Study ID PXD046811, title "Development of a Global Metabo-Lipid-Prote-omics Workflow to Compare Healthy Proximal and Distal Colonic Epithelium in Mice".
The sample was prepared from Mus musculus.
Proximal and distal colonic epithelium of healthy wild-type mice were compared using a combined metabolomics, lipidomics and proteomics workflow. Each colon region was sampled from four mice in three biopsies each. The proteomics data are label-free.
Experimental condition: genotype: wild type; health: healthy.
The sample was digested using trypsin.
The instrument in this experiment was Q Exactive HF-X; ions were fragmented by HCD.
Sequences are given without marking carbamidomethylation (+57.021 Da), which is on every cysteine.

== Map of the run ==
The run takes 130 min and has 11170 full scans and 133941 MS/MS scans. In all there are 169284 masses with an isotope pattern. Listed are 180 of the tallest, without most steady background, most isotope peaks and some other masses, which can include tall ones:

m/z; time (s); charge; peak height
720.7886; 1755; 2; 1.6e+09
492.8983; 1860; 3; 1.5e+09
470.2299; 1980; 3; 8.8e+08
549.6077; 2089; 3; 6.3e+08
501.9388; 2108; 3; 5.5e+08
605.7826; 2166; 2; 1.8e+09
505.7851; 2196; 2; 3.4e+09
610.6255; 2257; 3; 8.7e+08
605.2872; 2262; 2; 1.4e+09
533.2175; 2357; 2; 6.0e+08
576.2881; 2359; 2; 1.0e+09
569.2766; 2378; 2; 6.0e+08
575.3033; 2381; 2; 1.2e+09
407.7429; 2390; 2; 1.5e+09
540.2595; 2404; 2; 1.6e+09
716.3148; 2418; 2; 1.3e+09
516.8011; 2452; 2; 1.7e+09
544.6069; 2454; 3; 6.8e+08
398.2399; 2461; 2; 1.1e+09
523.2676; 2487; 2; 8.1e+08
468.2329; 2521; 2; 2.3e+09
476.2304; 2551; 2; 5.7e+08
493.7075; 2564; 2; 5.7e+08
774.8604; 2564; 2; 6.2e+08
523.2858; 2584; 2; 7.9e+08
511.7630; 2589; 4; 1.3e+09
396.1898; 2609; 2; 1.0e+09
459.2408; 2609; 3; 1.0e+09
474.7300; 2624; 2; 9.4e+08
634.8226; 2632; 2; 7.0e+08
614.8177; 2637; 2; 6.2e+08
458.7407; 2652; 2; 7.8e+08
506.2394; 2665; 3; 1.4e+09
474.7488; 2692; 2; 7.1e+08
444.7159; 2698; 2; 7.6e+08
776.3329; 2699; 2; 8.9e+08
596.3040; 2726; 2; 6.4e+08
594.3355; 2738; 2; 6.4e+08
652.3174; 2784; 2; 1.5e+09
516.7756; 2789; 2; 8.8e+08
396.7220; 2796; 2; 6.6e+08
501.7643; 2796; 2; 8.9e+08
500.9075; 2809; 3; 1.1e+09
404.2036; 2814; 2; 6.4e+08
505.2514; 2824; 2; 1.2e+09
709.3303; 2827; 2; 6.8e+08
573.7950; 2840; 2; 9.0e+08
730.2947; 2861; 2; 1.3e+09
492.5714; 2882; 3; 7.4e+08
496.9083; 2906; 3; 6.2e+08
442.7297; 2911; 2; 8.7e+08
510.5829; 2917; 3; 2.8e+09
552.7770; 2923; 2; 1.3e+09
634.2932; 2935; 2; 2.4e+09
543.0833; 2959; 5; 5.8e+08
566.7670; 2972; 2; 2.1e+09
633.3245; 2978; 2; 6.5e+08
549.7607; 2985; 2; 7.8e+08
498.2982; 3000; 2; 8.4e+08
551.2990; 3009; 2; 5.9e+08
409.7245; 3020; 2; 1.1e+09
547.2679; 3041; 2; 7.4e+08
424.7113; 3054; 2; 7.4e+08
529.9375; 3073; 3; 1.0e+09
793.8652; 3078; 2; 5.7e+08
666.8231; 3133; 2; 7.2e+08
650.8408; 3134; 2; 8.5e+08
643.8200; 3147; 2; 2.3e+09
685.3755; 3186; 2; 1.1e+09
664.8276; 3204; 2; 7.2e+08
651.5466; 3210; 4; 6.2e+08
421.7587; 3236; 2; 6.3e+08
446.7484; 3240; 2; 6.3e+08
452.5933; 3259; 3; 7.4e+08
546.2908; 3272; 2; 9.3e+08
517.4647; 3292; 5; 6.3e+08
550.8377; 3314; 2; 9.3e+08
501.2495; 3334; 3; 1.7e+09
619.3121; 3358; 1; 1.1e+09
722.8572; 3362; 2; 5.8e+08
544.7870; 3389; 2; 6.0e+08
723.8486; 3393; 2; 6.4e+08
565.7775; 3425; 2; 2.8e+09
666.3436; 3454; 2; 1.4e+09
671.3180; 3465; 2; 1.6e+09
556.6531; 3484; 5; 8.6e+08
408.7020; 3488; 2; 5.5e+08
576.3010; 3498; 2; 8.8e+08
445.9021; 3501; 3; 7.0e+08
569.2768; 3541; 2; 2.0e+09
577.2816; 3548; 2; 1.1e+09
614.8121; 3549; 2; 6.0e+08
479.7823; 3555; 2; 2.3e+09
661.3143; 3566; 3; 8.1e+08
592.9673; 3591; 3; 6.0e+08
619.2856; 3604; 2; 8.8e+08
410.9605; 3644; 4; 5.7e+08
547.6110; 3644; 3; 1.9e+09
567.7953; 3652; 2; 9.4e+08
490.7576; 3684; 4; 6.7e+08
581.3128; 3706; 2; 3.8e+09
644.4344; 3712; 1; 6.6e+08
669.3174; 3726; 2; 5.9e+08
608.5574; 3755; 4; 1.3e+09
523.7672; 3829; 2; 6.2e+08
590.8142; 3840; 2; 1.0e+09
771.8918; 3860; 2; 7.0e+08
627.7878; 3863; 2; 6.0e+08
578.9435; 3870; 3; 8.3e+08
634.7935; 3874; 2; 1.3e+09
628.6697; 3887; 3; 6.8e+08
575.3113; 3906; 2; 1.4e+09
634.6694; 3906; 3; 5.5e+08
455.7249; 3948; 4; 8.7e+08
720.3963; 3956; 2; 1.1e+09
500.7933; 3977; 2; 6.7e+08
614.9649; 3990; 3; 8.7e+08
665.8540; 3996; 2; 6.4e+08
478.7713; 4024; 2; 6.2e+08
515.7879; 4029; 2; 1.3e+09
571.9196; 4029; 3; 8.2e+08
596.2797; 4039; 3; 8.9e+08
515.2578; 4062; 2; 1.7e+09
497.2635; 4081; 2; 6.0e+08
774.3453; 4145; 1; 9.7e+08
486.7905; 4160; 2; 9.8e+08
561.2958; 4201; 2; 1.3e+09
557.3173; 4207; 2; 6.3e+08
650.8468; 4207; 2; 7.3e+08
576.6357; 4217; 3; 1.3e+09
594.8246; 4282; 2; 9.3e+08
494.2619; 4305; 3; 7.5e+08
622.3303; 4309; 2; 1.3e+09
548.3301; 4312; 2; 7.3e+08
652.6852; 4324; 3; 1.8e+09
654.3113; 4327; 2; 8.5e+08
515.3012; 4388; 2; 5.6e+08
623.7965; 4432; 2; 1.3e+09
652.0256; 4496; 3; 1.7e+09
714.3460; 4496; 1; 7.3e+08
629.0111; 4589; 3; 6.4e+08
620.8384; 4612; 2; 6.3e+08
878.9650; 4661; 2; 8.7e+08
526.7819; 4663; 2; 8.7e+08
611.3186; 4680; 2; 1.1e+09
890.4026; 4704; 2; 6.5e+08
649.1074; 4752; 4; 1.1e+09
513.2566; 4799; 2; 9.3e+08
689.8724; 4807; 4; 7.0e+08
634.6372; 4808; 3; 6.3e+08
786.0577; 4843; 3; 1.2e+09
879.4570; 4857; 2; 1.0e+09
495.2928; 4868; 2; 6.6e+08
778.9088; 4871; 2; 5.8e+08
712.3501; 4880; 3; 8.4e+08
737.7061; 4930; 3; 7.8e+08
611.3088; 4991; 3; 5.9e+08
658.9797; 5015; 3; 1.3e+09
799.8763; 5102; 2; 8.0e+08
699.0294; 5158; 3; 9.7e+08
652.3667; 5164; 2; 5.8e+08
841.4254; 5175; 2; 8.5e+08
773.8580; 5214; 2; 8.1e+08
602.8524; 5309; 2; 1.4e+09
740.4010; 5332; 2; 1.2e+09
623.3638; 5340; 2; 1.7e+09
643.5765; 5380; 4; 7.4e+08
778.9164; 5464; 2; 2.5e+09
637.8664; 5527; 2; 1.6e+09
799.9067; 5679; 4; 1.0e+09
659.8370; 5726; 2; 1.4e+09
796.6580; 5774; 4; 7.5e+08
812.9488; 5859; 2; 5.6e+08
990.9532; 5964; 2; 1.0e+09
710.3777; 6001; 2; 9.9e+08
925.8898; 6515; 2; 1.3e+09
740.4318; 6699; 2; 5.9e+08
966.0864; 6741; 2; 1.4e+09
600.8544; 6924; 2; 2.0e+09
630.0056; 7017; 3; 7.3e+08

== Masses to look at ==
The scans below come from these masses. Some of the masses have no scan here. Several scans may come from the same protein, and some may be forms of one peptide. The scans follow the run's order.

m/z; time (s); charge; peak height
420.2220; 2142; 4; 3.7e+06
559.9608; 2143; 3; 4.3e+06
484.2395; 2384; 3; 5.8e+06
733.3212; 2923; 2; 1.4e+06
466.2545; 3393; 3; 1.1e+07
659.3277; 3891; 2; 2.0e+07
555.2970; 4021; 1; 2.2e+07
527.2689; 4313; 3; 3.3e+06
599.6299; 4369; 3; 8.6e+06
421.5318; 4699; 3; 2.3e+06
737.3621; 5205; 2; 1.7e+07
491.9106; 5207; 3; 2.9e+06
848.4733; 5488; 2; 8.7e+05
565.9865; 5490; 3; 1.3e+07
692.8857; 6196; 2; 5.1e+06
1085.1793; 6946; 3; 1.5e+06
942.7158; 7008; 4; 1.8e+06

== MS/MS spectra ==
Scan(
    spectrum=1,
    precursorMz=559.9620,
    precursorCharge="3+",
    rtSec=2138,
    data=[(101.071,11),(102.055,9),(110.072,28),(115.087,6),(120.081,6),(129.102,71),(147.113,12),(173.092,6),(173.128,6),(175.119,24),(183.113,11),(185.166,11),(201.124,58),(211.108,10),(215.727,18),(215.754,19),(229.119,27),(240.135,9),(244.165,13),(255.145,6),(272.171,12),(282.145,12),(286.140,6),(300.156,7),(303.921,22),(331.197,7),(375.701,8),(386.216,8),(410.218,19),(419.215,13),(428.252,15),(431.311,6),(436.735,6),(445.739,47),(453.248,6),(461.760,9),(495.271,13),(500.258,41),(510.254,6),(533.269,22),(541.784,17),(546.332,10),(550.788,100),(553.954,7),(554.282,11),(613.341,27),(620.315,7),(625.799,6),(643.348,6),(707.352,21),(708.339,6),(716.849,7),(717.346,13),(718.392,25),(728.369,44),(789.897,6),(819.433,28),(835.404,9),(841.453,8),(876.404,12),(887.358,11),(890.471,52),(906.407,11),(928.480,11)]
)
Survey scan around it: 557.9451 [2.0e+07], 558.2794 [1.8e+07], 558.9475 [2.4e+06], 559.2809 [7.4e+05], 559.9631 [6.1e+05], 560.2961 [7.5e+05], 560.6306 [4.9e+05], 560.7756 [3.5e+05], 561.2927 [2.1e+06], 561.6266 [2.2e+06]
Putative peptide: VKQHQESLDINNPR - 99%
Source protein: unspecific monooxygenase (Cyp2c65, Q148B1)
Annotated peaks: 101.071 is imm Q | 102.055 is imm E | 110.072 is imm H | 175.119 is y1 | 255.145 is y2-17 | 272.171 is y2 | 375.701 is b6^2 | 386.216 is y3 | 419.215 is b7^2 | 500.258 is y4 | 533.269 is b9^2 | 553.954 is precursor-18^3 | 554.282 is precursor-17^3 | 613.341 is y5 | 716.849 is y12-18^2 | 717.346 is y12-17^2 | 728.369 is y6 | 789.897 is y13^2 | 841.453 is y7 | 928.480 is y8

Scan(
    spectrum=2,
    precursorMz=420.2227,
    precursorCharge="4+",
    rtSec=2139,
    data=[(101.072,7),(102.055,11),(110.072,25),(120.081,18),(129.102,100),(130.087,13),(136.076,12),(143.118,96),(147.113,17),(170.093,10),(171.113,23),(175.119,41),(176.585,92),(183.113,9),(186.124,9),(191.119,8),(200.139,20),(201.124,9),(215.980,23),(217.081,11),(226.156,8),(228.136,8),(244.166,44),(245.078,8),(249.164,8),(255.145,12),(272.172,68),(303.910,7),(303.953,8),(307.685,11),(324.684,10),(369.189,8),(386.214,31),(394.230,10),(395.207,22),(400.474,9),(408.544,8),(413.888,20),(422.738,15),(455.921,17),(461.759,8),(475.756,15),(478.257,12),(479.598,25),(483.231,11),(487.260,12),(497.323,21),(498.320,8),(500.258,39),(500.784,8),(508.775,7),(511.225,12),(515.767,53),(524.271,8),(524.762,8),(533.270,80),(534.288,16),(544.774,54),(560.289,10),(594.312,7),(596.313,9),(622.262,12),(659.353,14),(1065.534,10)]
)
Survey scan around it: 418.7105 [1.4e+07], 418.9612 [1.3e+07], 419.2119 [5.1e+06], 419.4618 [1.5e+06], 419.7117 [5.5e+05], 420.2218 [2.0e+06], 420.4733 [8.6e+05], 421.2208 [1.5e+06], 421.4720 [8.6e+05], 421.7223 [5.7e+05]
The same neutral mass as scan 1, at another charge and at about the same time. Shared peaks include that scan's b9^2, y1, y2, y3 and y4.
Putative peptide: VKQHQESLDINNPR - 90%
Source protein: unspecific monooxygenase (Cyp2c65, Q148B1)
Annotated peaks: 101.072 is imm Q | 102.055 is imm E | 110.072 is imm H | 175.119 is y1 | 255.145 is y2-17 | 272.172 is y2 | 369.189 is y3-17 | 386.214 is y3 | 475.756 is b8^2 | 483.231 is y4-17 | 500.258 is y4 | 524.762 is b9-17^2 | 533.270 is b9^2 | 596.313 is y5-17 | 1065.534 is b9

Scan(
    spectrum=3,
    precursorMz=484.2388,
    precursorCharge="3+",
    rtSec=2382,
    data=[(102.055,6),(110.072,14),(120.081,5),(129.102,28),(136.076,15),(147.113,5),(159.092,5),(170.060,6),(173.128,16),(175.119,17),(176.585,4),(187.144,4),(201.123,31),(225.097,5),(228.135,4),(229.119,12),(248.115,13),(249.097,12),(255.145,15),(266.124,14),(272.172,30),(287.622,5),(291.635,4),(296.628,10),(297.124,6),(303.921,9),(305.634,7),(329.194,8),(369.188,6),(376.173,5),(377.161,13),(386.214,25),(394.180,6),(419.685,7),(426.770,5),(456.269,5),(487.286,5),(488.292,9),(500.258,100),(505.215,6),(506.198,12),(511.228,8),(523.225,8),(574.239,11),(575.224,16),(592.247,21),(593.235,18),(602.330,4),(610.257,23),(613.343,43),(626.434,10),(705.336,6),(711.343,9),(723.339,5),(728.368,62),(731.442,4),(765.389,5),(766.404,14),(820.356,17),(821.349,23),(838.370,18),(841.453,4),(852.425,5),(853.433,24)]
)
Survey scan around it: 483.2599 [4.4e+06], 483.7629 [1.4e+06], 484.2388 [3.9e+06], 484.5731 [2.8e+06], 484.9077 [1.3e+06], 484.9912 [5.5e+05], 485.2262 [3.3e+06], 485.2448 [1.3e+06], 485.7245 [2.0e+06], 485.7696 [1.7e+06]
Compared with scan 2, the neutral mass is about 227.17 Da lighter. Shared peaks include scan 2's y1, y2, y3 and y4. Moved by the same mass, divided by the ion's charge: scan 2's b9 to 838.370 (b7 here), b9^2 to 419.685 (b7^2 here).
Putative peptide: QHQESLDINNPR - 99%
Source protein: unspecific monooxygenase (Cyp2c65, Q148B1)
Annotated peaks: 102.055 is imm E | 110.072 is imm H | 173.128 is internal-SL-28 | 175.119 is y1 | 201.123 is internal-SL | 228.135 is internal-IN | 229.119 is internal-LD | 248.115 is b2-18 | 249.097 is b2-17 | 255.145 is y2-17 | 266.124 is b2 | 272.172 is y2 | 296.628 is b5-18^2 | 305.634 is b5^2 | 369.188 is y3-17 | 376.173 is b3-18 | 377.161 is b3-17 | 386.214 is y3 | 394.180 is b3 | 419.685 is b7^2 | 500.258 is y4 | 505.215 is b4-18 | 506.198 is b4-17 | 523.225 is b4 | 592.247 is b5-18 | 593.235 is b5-17 | 610.257 is b5 | 613.343 is y5 | 705.336 is b6-18 | 711.343 is y6-17 | 723.339 is b6 | 728.368 is y6 | 820.356 is b7-18 | 821.349 is b7-17 | 838.370 is b7 | 841.453 is y7

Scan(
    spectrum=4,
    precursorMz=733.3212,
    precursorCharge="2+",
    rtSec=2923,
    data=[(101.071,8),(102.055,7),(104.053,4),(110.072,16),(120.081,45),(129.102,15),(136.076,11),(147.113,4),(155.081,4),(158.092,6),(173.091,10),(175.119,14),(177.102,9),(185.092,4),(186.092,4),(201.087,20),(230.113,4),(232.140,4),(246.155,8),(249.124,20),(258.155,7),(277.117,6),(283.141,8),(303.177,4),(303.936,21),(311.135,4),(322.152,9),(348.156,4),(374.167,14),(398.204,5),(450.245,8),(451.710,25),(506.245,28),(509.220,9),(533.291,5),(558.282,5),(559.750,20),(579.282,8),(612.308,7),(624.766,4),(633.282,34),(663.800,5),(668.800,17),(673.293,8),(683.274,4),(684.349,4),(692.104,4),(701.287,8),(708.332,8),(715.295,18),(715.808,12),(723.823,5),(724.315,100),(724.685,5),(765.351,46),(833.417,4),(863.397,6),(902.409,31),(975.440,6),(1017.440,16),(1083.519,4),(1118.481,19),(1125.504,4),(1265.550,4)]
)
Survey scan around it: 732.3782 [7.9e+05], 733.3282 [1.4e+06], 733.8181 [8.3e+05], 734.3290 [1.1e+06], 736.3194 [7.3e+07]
Putative peptide: EAFTDHGEEFAGR - 99%
Source protein: unspecific monooxygenase (Cyp2c65, Q148B1)
Annotated peaks: 102.055 is a1 | 110.072 is imm H | 120.081 is imm F | 158.092 is y1-17 | 173.091 is a2 | 175.119 is y1 | 201.087 is b2 | 232.140 is y2 | 249.124 is internal-FT | 277.117 is internal-EF | 303.177 is y3 | 348.156 is b3 | 374.167 is y7-18^2 | 450.245 is y4 | 451.710 is y8^2 | 509.220 is y9^2 | 559.750 is y10^2 | 579.282 is y5 | 624.766 is y11-17^2 | 633.282 is y11^2 | 668.800 is y12^2 | 673.293 is a6 | 683.274 is b6-18 | 701.287 is b6 | 708.332 is y6 | 724.315 is precursor-18^2 | 765.351 is y7 | 902.409 is y8 | 1017.440 is y9 | 1118.481 is y10 | 1265.550 is y11

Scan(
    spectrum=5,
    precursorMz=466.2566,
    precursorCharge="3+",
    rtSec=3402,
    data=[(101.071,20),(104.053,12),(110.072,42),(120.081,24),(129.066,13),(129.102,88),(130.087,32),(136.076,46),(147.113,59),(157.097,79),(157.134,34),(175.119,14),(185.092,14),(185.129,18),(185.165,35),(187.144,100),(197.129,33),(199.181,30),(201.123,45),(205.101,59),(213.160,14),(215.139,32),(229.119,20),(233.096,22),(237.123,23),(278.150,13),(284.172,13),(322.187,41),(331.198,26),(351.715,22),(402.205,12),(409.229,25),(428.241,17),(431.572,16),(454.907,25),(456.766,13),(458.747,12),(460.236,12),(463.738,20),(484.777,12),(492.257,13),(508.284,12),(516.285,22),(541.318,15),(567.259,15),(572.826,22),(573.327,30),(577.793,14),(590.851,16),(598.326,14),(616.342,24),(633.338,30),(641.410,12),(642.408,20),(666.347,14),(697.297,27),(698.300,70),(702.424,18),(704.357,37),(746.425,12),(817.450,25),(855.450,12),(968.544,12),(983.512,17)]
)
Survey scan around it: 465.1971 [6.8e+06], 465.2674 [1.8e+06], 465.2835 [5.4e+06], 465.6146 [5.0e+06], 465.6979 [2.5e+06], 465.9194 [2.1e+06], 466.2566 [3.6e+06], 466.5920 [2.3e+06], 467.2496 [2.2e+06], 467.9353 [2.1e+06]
Putative peptide: NPAVVLHGYEAVK - 90%
Source protein: unspecific monooxygenase (Cyp2c65, Q148B1)
Annotated peaks: 110.072 is imm H | 129.102 is y1-18 | 130.087 is y1-17 | 136.076 is imm Y | 147.113 is y1 | 402.205 is y7^2 | 428.241 is y12^3 | 458.747 is y8^2 | 508.284 is y9^2 | 633.338 is y12-17^2 | 666.347 is y6

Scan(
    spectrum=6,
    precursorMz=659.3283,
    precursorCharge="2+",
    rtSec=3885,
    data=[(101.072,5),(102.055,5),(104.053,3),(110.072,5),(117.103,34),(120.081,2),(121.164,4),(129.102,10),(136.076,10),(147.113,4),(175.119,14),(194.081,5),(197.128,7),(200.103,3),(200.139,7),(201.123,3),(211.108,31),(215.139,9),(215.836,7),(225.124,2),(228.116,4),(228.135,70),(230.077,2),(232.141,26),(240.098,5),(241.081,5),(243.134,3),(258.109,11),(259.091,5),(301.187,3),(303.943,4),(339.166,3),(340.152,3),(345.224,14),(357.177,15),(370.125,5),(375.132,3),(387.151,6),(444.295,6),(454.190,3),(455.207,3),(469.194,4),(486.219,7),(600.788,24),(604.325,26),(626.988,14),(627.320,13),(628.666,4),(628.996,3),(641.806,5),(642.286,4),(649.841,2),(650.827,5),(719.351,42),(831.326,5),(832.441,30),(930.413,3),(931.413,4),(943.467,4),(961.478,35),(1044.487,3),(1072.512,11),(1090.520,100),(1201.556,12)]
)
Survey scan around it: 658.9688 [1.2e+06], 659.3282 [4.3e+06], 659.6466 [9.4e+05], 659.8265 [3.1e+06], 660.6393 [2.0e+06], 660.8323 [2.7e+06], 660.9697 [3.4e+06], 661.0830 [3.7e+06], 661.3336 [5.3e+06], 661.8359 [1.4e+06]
Putative peptide: VQEEIDCVIGR - 99%
Source protein: unspecific monooxygenase (Cyp2c65, Q148B1)
Annotated peaks: 101.072 is imm Q | 102.055 is imm E | 175.119 is y1 | 200.139 is a2 | 211.108 is b2-17 | 215.139 is internal-EI-28 | 225.124 is internal-EI-18 | 228.135 is b2 | 232.141 is y2 | 240.098 is internal-QE-18 | 241.081 is internal-EE-18 | 243.134 is internal-EI | 258.109 is internal-QE | 259.091 is internal-EE | 339.166 is b3-18 | 340.152 is b3-17 | 345.224 is y3 | 357.177 is b3 | 375.132 is internal-DCV | 387.151 is internal-QEE | 444.295 is y4 | 469.194 is b4-17 | 486.219 is b4 | 600.788 is y10-18^2 | 604.325 is y5 | 719.351 is y6 | 832.441 is y7 | 943.467 is y8-18 | 961.478 is y8 | 1072.512 is y9-18 | 1090.520 is y9 | 1201.556 is y10-17

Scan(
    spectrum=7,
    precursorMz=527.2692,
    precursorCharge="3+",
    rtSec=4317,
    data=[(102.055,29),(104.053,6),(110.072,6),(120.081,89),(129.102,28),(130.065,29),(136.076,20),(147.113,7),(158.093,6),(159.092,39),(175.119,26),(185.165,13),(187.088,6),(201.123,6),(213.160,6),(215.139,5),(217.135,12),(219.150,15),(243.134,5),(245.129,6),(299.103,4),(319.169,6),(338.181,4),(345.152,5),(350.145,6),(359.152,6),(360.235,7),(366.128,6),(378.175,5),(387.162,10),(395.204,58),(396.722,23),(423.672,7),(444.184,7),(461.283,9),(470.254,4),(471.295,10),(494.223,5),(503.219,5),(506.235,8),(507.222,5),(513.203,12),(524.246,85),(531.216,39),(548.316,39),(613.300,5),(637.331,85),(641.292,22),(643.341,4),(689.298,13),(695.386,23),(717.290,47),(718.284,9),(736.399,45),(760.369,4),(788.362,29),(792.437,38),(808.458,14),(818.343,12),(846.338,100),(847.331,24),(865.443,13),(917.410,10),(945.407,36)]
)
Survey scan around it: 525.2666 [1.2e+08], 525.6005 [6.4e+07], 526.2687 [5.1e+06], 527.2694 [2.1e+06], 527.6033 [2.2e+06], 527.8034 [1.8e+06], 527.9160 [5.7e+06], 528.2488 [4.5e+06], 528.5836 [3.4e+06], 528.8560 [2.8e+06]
Putative peptide: KSDYFFPFSTGKR - 99%
Source protein: unspecific monooxygenase (Cyp2c65, Q148B1)
Annotated peaks: 120.081 is imm F | 136.076 is imm Y | 158.093 is y1-17 | 175.119 is y1 | 360.235 is y3 | 366.128 is internal-SDY | 396.722 is y7^2 | 461.283 is y4 | 470.254 is y8^2 | 494.223 is b4 | 548.316 is y5 | 613.300 is a5 | 641.292 is b5 | 695.386 is y6 | 760.369 is a6 | 788.362 is b6 | 792.437 is y7
Probable co-eluting peptide: RDDGSWEVIEGYR, charge 3, m/z 527.91; its peaks: 338.181 is y2 | 387.162 is b3 | 395.204 is y3 | 444.184 is b4 | 524.246 is y4 | 531.216 is b5 | 637.331 is y5 | 717.290 is b6 | 736.399 is y6 | 846.338 is b7 | 865.443 is y7 | 945.407 is b8

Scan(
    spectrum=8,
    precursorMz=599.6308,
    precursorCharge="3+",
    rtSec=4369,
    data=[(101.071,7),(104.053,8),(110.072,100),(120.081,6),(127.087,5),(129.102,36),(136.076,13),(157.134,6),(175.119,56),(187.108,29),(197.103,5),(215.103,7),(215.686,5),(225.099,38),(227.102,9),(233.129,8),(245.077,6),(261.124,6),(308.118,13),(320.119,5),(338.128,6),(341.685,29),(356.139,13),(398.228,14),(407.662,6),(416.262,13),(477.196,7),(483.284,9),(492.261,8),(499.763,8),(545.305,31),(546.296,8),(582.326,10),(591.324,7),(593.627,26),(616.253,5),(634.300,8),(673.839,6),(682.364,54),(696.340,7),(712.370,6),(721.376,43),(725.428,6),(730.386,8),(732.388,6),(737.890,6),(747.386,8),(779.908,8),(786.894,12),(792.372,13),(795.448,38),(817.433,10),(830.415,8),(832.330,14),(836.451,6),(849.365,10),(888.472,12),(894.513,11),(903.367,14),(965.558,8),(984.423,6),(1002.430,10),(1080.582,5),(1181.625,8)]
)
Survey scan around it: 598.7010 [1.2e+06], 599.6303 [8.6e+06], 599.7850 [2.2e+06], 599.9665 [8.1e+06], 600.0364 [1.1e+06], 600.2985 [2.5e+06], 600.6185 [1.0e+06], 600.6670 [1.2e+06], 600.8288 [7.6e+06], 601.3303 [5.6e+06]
Putative peptide: HSMPYTDAVLHEIQR - 99%
Source protein: unspecific monooxygenase (Cyp2c65, Q148B1)
Annotated peaks: 101.071 is imm Q | 104.053 is imm M | 110.072 is imm H | 136.076 is imm Y | 175.119 is y1 | 197.103 is a2 | 225.099 is b2 | 227.102 is b4^2 | 233.129 is internal-PY-28 | 261.124 is internal-PY | 338.128 is b3-18 | 341.685 is y5^2 | 356.139 is b3 | 398.228 is y6^2 | 407.662 is b7-18^2 | 416.262 is y3 | 477.196 is internal-PYTD | 483.284 is y8^2 | 545.305 is y4 | 591.324 is y10^2 | 593.627 is precursor-18^3 | 616.253 is b5 | 682.364 is y5 | 712.370 is y12-18^2 | 721.376 is y12^2 | 786.894 is y13^2 | 795.448 is y6 | 830.415 is y14^2 | 832.330 is b7 | 894.513 is y7 | 903.367 is b8 | 965.558 is y8 | 984.423 is b9-18 | 1002.430 is b9 | 1080.582 is y9 | 1181.625 is y10

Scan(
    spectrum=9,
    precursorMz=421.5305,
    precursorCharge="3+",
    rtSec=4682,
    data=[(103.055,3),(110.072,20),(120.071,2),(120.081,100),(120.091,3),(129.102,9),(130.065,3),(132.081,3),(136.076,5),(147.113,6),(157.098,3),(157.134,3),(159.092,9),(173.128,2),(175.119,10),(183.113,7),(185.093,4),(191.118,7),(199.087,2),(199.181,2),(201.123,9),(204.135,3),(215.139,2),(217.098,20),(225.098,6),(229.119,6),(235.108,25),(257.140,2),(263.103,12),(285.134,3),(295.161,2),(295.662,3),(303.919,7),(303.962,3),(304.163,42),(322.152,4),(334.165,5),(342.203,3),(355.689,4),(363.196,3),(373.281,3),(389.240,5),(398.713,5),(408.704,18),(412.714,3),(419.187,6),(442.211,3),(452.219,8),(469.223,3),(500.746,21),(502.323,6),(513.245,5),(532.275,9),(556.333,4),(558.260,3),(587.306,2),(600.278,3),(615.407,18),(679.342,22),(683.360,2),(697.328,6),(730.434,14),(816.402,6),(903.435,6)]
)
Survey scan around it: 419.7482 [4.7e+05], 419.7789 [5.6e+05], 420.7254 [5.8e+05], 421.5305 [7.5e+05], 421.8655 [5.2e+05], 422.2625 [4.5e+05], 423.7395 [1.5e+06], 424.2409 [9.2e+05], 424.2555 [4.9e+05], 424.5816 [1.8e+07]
Putative peptide: FDPSHFLDER - 99%
Source protein: unspecific monooxygenase (Cyp2c65, Q148B1)
Annotated peaks: 110.072 is imm H | 120.081 is imm F | 157.098 is internal-PS-28 | 175.119 is y1 | 185.093 is internal-PS | 201.123 is internal-LD-28 | 225.098 is internal-SH | 229.119 is internal-LD | 235.108 is a2 | 257.140 is internal-HF-28 | 263.103 is b2 | 285.134 is internal-HF | 304.163 is y2 | 322.152 is internal-PSH | 334.165 is y8^3 | 408.704 is y6^2 | 419.187 is y3 | 452.219 is y7^2 | 469.223 is internal-PSHF | 500.746 is y8^2 | 513.245 is internal-HFLD | 532.275 is y4 | 558.260 is y9^2 | 679.342 is y5 | 697.328 is internal-PSHFLD | 816.402 is y6 | 903.435 is y7

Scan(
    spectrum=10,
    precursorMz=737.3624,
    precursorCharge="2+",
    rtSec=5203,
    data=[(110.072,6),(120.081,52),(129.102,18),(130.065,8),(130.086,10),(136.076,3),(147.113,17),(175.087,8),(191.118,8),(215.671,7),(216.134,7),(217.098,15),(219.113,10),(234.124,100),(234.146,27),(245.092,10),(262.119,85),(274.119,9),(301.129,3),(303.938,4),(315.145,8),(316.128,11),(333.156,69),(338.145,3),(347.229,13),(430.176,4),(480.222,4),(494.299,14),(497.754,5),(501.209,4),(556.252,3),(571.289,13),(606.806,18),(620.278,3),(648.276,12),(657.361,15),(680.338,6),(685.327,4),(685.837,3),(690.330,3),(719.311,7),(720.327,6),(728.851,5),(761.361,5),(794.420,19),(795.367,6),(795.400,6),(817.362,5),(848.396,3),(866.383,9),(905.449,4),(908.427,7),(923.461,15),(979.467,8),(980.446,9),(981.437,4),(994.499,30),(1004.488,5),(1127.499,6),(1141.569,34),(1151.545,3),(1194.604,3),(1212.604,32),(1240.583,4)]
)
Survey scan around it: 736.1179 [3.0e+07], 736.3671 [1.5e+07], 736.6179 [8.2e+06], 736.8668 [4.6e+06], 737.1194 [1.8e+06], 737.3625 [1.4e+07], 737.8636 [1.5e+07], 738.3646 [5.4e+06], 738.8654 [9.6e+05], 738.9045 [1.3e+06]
Putative peptide: NFAFAEHYFLSK - 99%
Source protein: unspecific monooxygenase (Cyp2c65, Q148B1)
Annotated peaks: 110.072 is imm H | 120.081 is imm F | 129.102 is y1-18 | 130.086 is y1-17 | 136.076 is imm Y | 147.113 is y1 | 191.118 is internal-FA-28 | 216.134 is y2-18 | 219.113 is internal-FA | 234.124 is a2 | 234.146 is y2 | 245.092 is b2-17 | 262.119 is b2 | 301.129 is internal-HY | 315.145 is b3-18 | 316.128 is b3-17 | 333.156 is b3 | 338.145 is internal-AEH | 347.229 is y3 | 430.176 is internal-EHY | 480.222 is b4 | 494.299 is y4 | 497.754 is y8^2 | 501.209 is internal-AEHY | 571.289 is y9^2 | 606.806 is y10^2 | 657.361 is y5 | 680.338 is y11^2 | 728.851 is precursor-17^2 | 794.420 is y6 | 817.362 is b7 | 905.449 is y7-18 | 923.461 is y7 | 994.499 is y8 | 1127.499 is b9 | 1141.569 is y9 | 1194.604 is y10-18 | 1212.604 is y10 | 1240.583 is b10

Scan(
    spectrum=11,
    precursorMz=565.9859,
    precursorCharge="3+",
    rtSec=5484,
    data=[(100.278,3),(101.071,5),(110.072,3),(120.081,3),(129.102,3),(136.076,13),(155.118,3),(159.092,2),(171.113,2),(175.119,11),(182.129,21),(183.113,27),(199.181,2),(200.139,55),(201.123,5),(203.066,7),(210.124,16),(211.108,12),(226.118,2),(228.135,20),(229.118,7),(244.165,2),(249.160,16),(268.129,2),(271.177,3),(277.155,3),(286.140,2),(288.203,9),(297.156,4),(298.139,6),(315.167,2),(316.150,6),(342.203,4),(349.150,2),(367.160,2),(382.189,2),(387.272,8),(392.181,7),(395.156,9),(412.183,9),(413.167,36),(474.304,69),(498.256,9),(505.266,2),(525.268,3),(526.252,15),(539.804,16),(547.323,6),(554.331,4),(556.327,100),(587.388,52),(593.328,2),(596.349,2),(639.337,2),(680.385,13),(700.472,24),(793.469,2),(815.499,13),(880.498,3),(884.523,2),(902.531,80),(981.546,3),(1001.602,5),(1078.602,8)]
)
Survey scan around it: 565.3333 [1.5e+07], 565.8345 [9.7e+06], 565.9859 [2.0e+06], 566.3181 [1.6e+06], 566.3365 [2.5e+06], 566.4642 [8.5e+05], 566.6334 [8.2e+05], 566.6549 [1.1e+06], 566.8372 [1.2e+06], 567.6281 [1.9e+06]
Putative peptide: YIDLLPTSLPHAVTR - 90%
Source protein: unspecific monooxygenase (Cyp2c65, Q148B1)
Annotated peaks: 110.072 is imm H | 136.076 is imm Y | 175.119 is y1 | 249.160 is a2 | 277.155 is b2 | 392.181 is b3 | 505.266 is b4 | 539.804 is y10^2 | 596.349 is y11^2 | 680.385 is y6 | 793.469 is y7 | 880.498 is y8 | 981.546 is y9 | 1078.602 is y10
Probable co-eluting peptide: QVSDLISVLR, charge 2, m/z 565.33; its peaks: 228.135 is b2 | 288.203 is y2 | 315.167 is b3 | 387.272 is y3 | 474.304 is y4 | 587.388 is y5 | 700.472 is y6 | 815.499 is y7 | 902.531 is y8 | 1001.602 is y9

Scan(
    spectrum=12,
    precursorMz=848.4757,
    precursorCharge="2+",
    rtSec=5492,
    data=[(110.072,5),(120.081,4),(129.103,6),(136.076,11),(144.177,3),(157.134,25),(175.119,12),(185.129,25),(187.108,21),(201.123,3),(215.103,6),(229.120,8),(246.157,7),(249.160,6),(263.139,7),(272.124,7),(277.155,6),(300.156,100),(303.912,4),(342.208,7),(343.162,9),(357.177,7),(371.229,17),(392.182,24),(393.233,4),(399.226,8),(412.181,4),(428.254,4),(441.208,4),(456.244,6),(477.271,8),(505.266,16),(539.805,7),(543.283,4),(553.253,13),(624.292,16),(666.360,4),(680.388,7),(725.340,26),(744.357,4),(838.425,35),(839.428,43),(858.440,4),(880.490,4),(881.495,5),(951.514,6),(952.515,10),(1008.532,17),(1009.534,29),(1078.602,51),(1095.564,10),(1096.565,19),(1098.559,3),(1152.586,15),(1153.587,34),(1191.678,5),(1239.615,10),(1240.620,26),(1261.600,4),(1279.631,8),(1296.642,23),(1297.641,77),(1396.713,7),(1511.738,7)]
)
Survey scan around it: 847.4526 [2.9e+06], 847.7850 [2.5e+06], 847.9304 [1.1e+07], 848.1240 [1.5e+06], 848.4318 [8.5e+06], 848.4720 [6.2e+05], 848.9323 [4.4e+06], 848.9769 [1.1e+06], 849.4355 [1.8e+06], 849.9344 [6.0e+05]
The same neutral mass as scan 11, at another charge and at about the same time. Recurring here: that scan's b2, b3, b4, y1, y6, y8, y10 and y10^2.
Putative peptide: YIDLLPTSLPHAVTR - 99%
Source protein: unspecific monooxygenase (Cyp2c65, Q148B1)
Annotated peaks: 110.072 is imm H | 136.076 is imm Y | 175.119 is y1 | 249.160 is a2 | 277.155 is b2 | 392.182 is b3 | 477.271 is a4 | 505.266 is b4 | 539.805 is y10^2 | 680.388 is y6 | 880.490 is y8 | 1078.602 is y10 | 1191.678 is y11
Probable co-eluting peptide: ALDVGSGSGILTACFAR, charge 2, m/z 847.93; its peaks: 185.129 is b2 | 246.157 is y2 | 300.156 is b3 | 399.226 is b4 | 456.244 is b5 | 553.253 is y4 | 624.292 is y5 | 725.340 is y6 | 744.357 is b9 | 838.425 is y7 | 951.514 is y8 | 1008.532 is y9 | 1095.564 is y10 | 1152.586 is y11 | 1239.615 is y12 | 1296.642 is y13

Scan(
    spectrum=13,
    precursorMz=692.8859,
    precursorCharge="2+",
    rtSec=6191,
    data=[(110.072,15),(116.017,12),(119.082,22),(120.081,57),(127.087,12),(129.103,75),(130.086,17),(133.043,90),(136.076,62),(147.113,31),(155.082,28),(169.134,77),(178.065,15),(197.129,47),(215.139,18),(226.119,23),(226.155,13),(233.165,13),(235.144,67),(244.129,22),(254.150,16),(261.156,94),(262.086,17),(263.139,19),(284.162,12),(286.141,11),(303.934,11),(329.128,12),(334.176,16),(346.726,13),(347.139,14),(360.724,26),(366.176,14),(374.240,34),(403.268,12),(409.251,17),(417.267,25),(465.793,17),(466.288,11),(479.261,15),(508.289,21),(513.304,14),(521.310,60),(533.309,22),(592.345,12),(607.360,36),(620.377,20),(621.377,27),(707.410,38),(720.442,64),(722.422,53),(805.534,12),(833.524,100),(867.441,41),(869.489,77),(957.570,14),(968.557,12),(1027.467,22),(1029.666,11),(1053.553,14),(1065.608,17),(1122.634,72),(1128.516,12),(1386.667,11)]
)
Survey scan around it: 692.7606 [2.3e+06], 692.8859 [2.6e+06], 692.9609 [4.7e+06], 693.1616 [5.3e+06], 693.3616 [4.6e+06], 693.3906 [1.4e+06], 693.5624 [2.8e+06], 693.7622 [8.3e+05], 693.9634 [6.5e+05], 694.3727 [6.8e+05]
Putative peptide: VYGPVFTLYLGR - 99%
Source protein: unspecific monooxygenase (Cyp2c65, Q148B1)
Annotated peaks: 120.081 is imm F | 136.076 is imm Y | 235.144 is a2 | 254.150 is internal-GPV | 263.139 is b2 | 334.176 is internal-YLG | 508.289 is y4 | 533.309 is y9^2 | 621.377 is y5 | 722.422 is y6 | 869.489 is y7 | 968.557 is y8 | 1065.608 is y9 | 1122.634 is y10

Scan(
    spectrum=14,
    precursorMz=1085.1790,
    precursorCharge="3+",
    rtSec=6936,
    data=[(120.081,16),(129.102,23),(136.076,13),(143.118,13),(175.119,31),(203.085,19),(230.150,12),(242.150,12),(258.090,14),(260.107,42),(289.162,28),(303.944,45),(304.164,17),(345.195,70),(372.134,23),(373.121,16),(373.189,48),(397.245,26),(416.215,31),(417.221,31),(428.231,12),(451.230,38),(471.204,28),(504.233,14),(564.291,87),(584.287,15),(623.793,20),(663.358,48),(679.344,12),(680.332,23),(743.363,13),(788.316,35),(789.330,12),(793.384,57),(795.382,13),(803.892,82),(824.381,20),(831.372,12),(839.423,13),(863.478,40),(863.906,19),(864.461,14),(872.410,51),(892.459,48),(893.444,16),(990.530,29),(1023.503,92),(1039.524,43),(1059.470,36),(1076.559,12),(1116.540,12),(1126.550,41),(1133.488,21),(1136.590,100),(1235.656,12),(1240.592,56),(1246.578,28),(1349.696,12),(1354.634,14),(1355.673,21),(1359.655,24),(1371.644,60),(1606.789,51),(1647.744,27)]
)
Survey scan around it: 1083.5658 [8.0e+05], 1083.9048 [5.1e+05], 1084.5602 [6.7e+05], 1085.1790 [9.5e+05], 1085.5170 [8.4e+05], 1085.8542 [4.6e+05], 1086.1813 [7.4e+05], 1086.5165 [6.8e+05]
Putative peptide: TKGEPCDPTFILGCAPCNVICSIVFQNR - 99%
Source protein: unspecific monooxygenase (Cyp2c65, Q148B1)
Annotated peaks: 120.081 is imm F | 175.119 is y1 | 230.150 is b2 | 258.090 is internal-PC | 289.162 is y2 | 372.134 is internal-PCN | 373.121 is internal-PCD | 373.189 is internal-VIC | 416.215 is b4 | 417.221 is y3 | 471.204 is internal-PCNV | 564.291 is y4 | 584.287 is internal-PCNVI | 623.793 is b11^2 | 663.358 is y5 | 680.332 is b12^2 | 788.316 is b7 | 795.382 is y13-17^2 | 803.892 is y13^2 | 824.381 is b15^2 | 839.423 is y14^2 | 863.478 is y7 | 863.906 is b16-18^2 | 1023.503 is y8 | 1059.470 is b19^2 | 1133.488 is b10 | 1136.590 is y9 | 1235.656 is y10 | 1246.578 is b11 | 1349.696 is y11 | 1359.655 is b12 | 1606.789 is y13 | 1647.744 is b15

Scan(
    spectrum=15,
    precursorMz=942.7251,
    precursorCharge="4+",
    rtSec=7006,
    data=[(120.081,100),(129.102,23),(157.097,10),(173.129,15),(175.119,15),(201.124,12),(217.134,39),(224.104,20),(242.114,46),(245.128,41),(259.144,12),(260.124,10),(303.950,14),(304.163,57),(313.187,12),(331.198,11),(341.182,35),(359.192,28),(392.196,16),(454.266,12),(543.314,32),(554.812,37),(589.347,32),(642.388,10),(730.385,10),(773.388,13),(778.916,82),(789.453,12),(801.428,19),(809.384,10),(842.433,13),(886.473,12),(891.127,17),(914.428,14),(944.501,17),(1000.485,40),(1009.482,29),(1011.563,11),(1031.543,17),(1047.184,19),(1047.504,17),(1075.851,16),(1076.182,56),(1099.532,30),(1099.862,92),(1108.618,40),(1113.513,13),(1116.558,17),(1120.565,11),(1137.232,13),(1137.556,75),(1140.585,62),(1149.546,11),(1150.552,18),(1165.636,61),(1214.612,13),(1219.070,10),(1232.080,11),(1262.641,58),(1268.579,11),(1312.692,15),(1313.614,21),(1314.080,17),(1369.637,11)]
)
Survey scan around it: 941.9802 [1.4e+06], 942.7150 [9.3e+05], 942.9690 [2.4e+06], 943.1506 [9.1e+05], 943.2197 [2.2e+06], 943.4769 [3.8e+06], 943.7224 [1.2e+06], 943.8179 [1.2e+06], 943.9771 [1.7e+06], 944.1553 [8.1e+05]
Putative peptide: GTTVIASLTSVLYDDKEFPNPEKFDPSHFLDER - 90%
Source protein: unspecific monooxygenase (Cyp2c65, Q148B1)
Annotated peaks: 120.081 is imm F | 175.119 is y1 | 242.114 is b3-18 | 260.124 is b3 | 304.163 is y2 | 331.198 is a4 | 341.182 is b4-18 | 359.192 is b4 | 454.266 is b5-18 | 543.314 is b6 | 914.428 is y15^2 | 1000.485 is y8 | 1075.851 is y27^3 | 1076.182 is y27^3 isotope | 1099.532 is y28^3 | 1099.862 is y28^3 isotope | 1137.232 is y29^3 | 1369.637 is y22^2

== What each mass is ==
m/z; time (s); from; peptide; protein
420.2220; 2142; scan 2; VKQHQESLDINNPR; Cyp2c65
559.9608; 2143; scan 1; VKQHQESLDINNPR; Cyp2c65
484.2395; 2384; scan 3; QHQESLDINNPR; Cyp2c65
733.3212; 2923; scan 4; EAFTDHGEEFAGR; Cyp2c65
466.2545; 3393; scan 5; NPAVVLHGYEAVK; Cyp2c65
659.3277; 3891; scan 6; VQEEIDCVIGR; Cyp2c65
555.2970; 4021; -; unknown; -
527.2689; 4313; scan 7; KSDYFFPFSTGKR; Cyp2c65
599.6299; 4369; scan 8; HSMPYTDAVLHEIQR; Cyp2c65
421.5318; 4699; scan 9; FDPSHFLDER; Cyp2c65
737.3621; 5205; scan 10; NFAFAEHYFLSK; Cyp2c65
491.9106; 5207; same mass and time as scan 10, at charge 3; NFAFAEHYFLSK; Cyp2c65
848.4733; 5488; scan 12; YIDLLPTSLPHAVTR; Cyp2c65
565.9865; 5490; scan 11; YIDLLPTSLPHAVTR; Cyp2c65
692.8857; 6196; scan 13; VYGPVFTLYLGR; Cyp2c65
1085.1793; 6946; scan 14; TKGEPCDPTFILGCAPCNVICSIVFQNR; Cyp2c65
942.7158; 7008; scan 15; GTTVIASLTSVLYDDKEFPNPEKFDPSHFLDER; Cyp2c65

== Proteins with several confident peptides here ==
- Scans 1, 2, 3, 4, 5, 6, 7, 8, 9, 10, 11, 12, 13, 14 and 15: 13 peptides of unspecific monooxygenase (Cyp2c65, Q148B1). These scans cover residues 60-97, 159-186, 236-261, 323-333, 343-372, 384-416 and 421-433 of its 490 residues.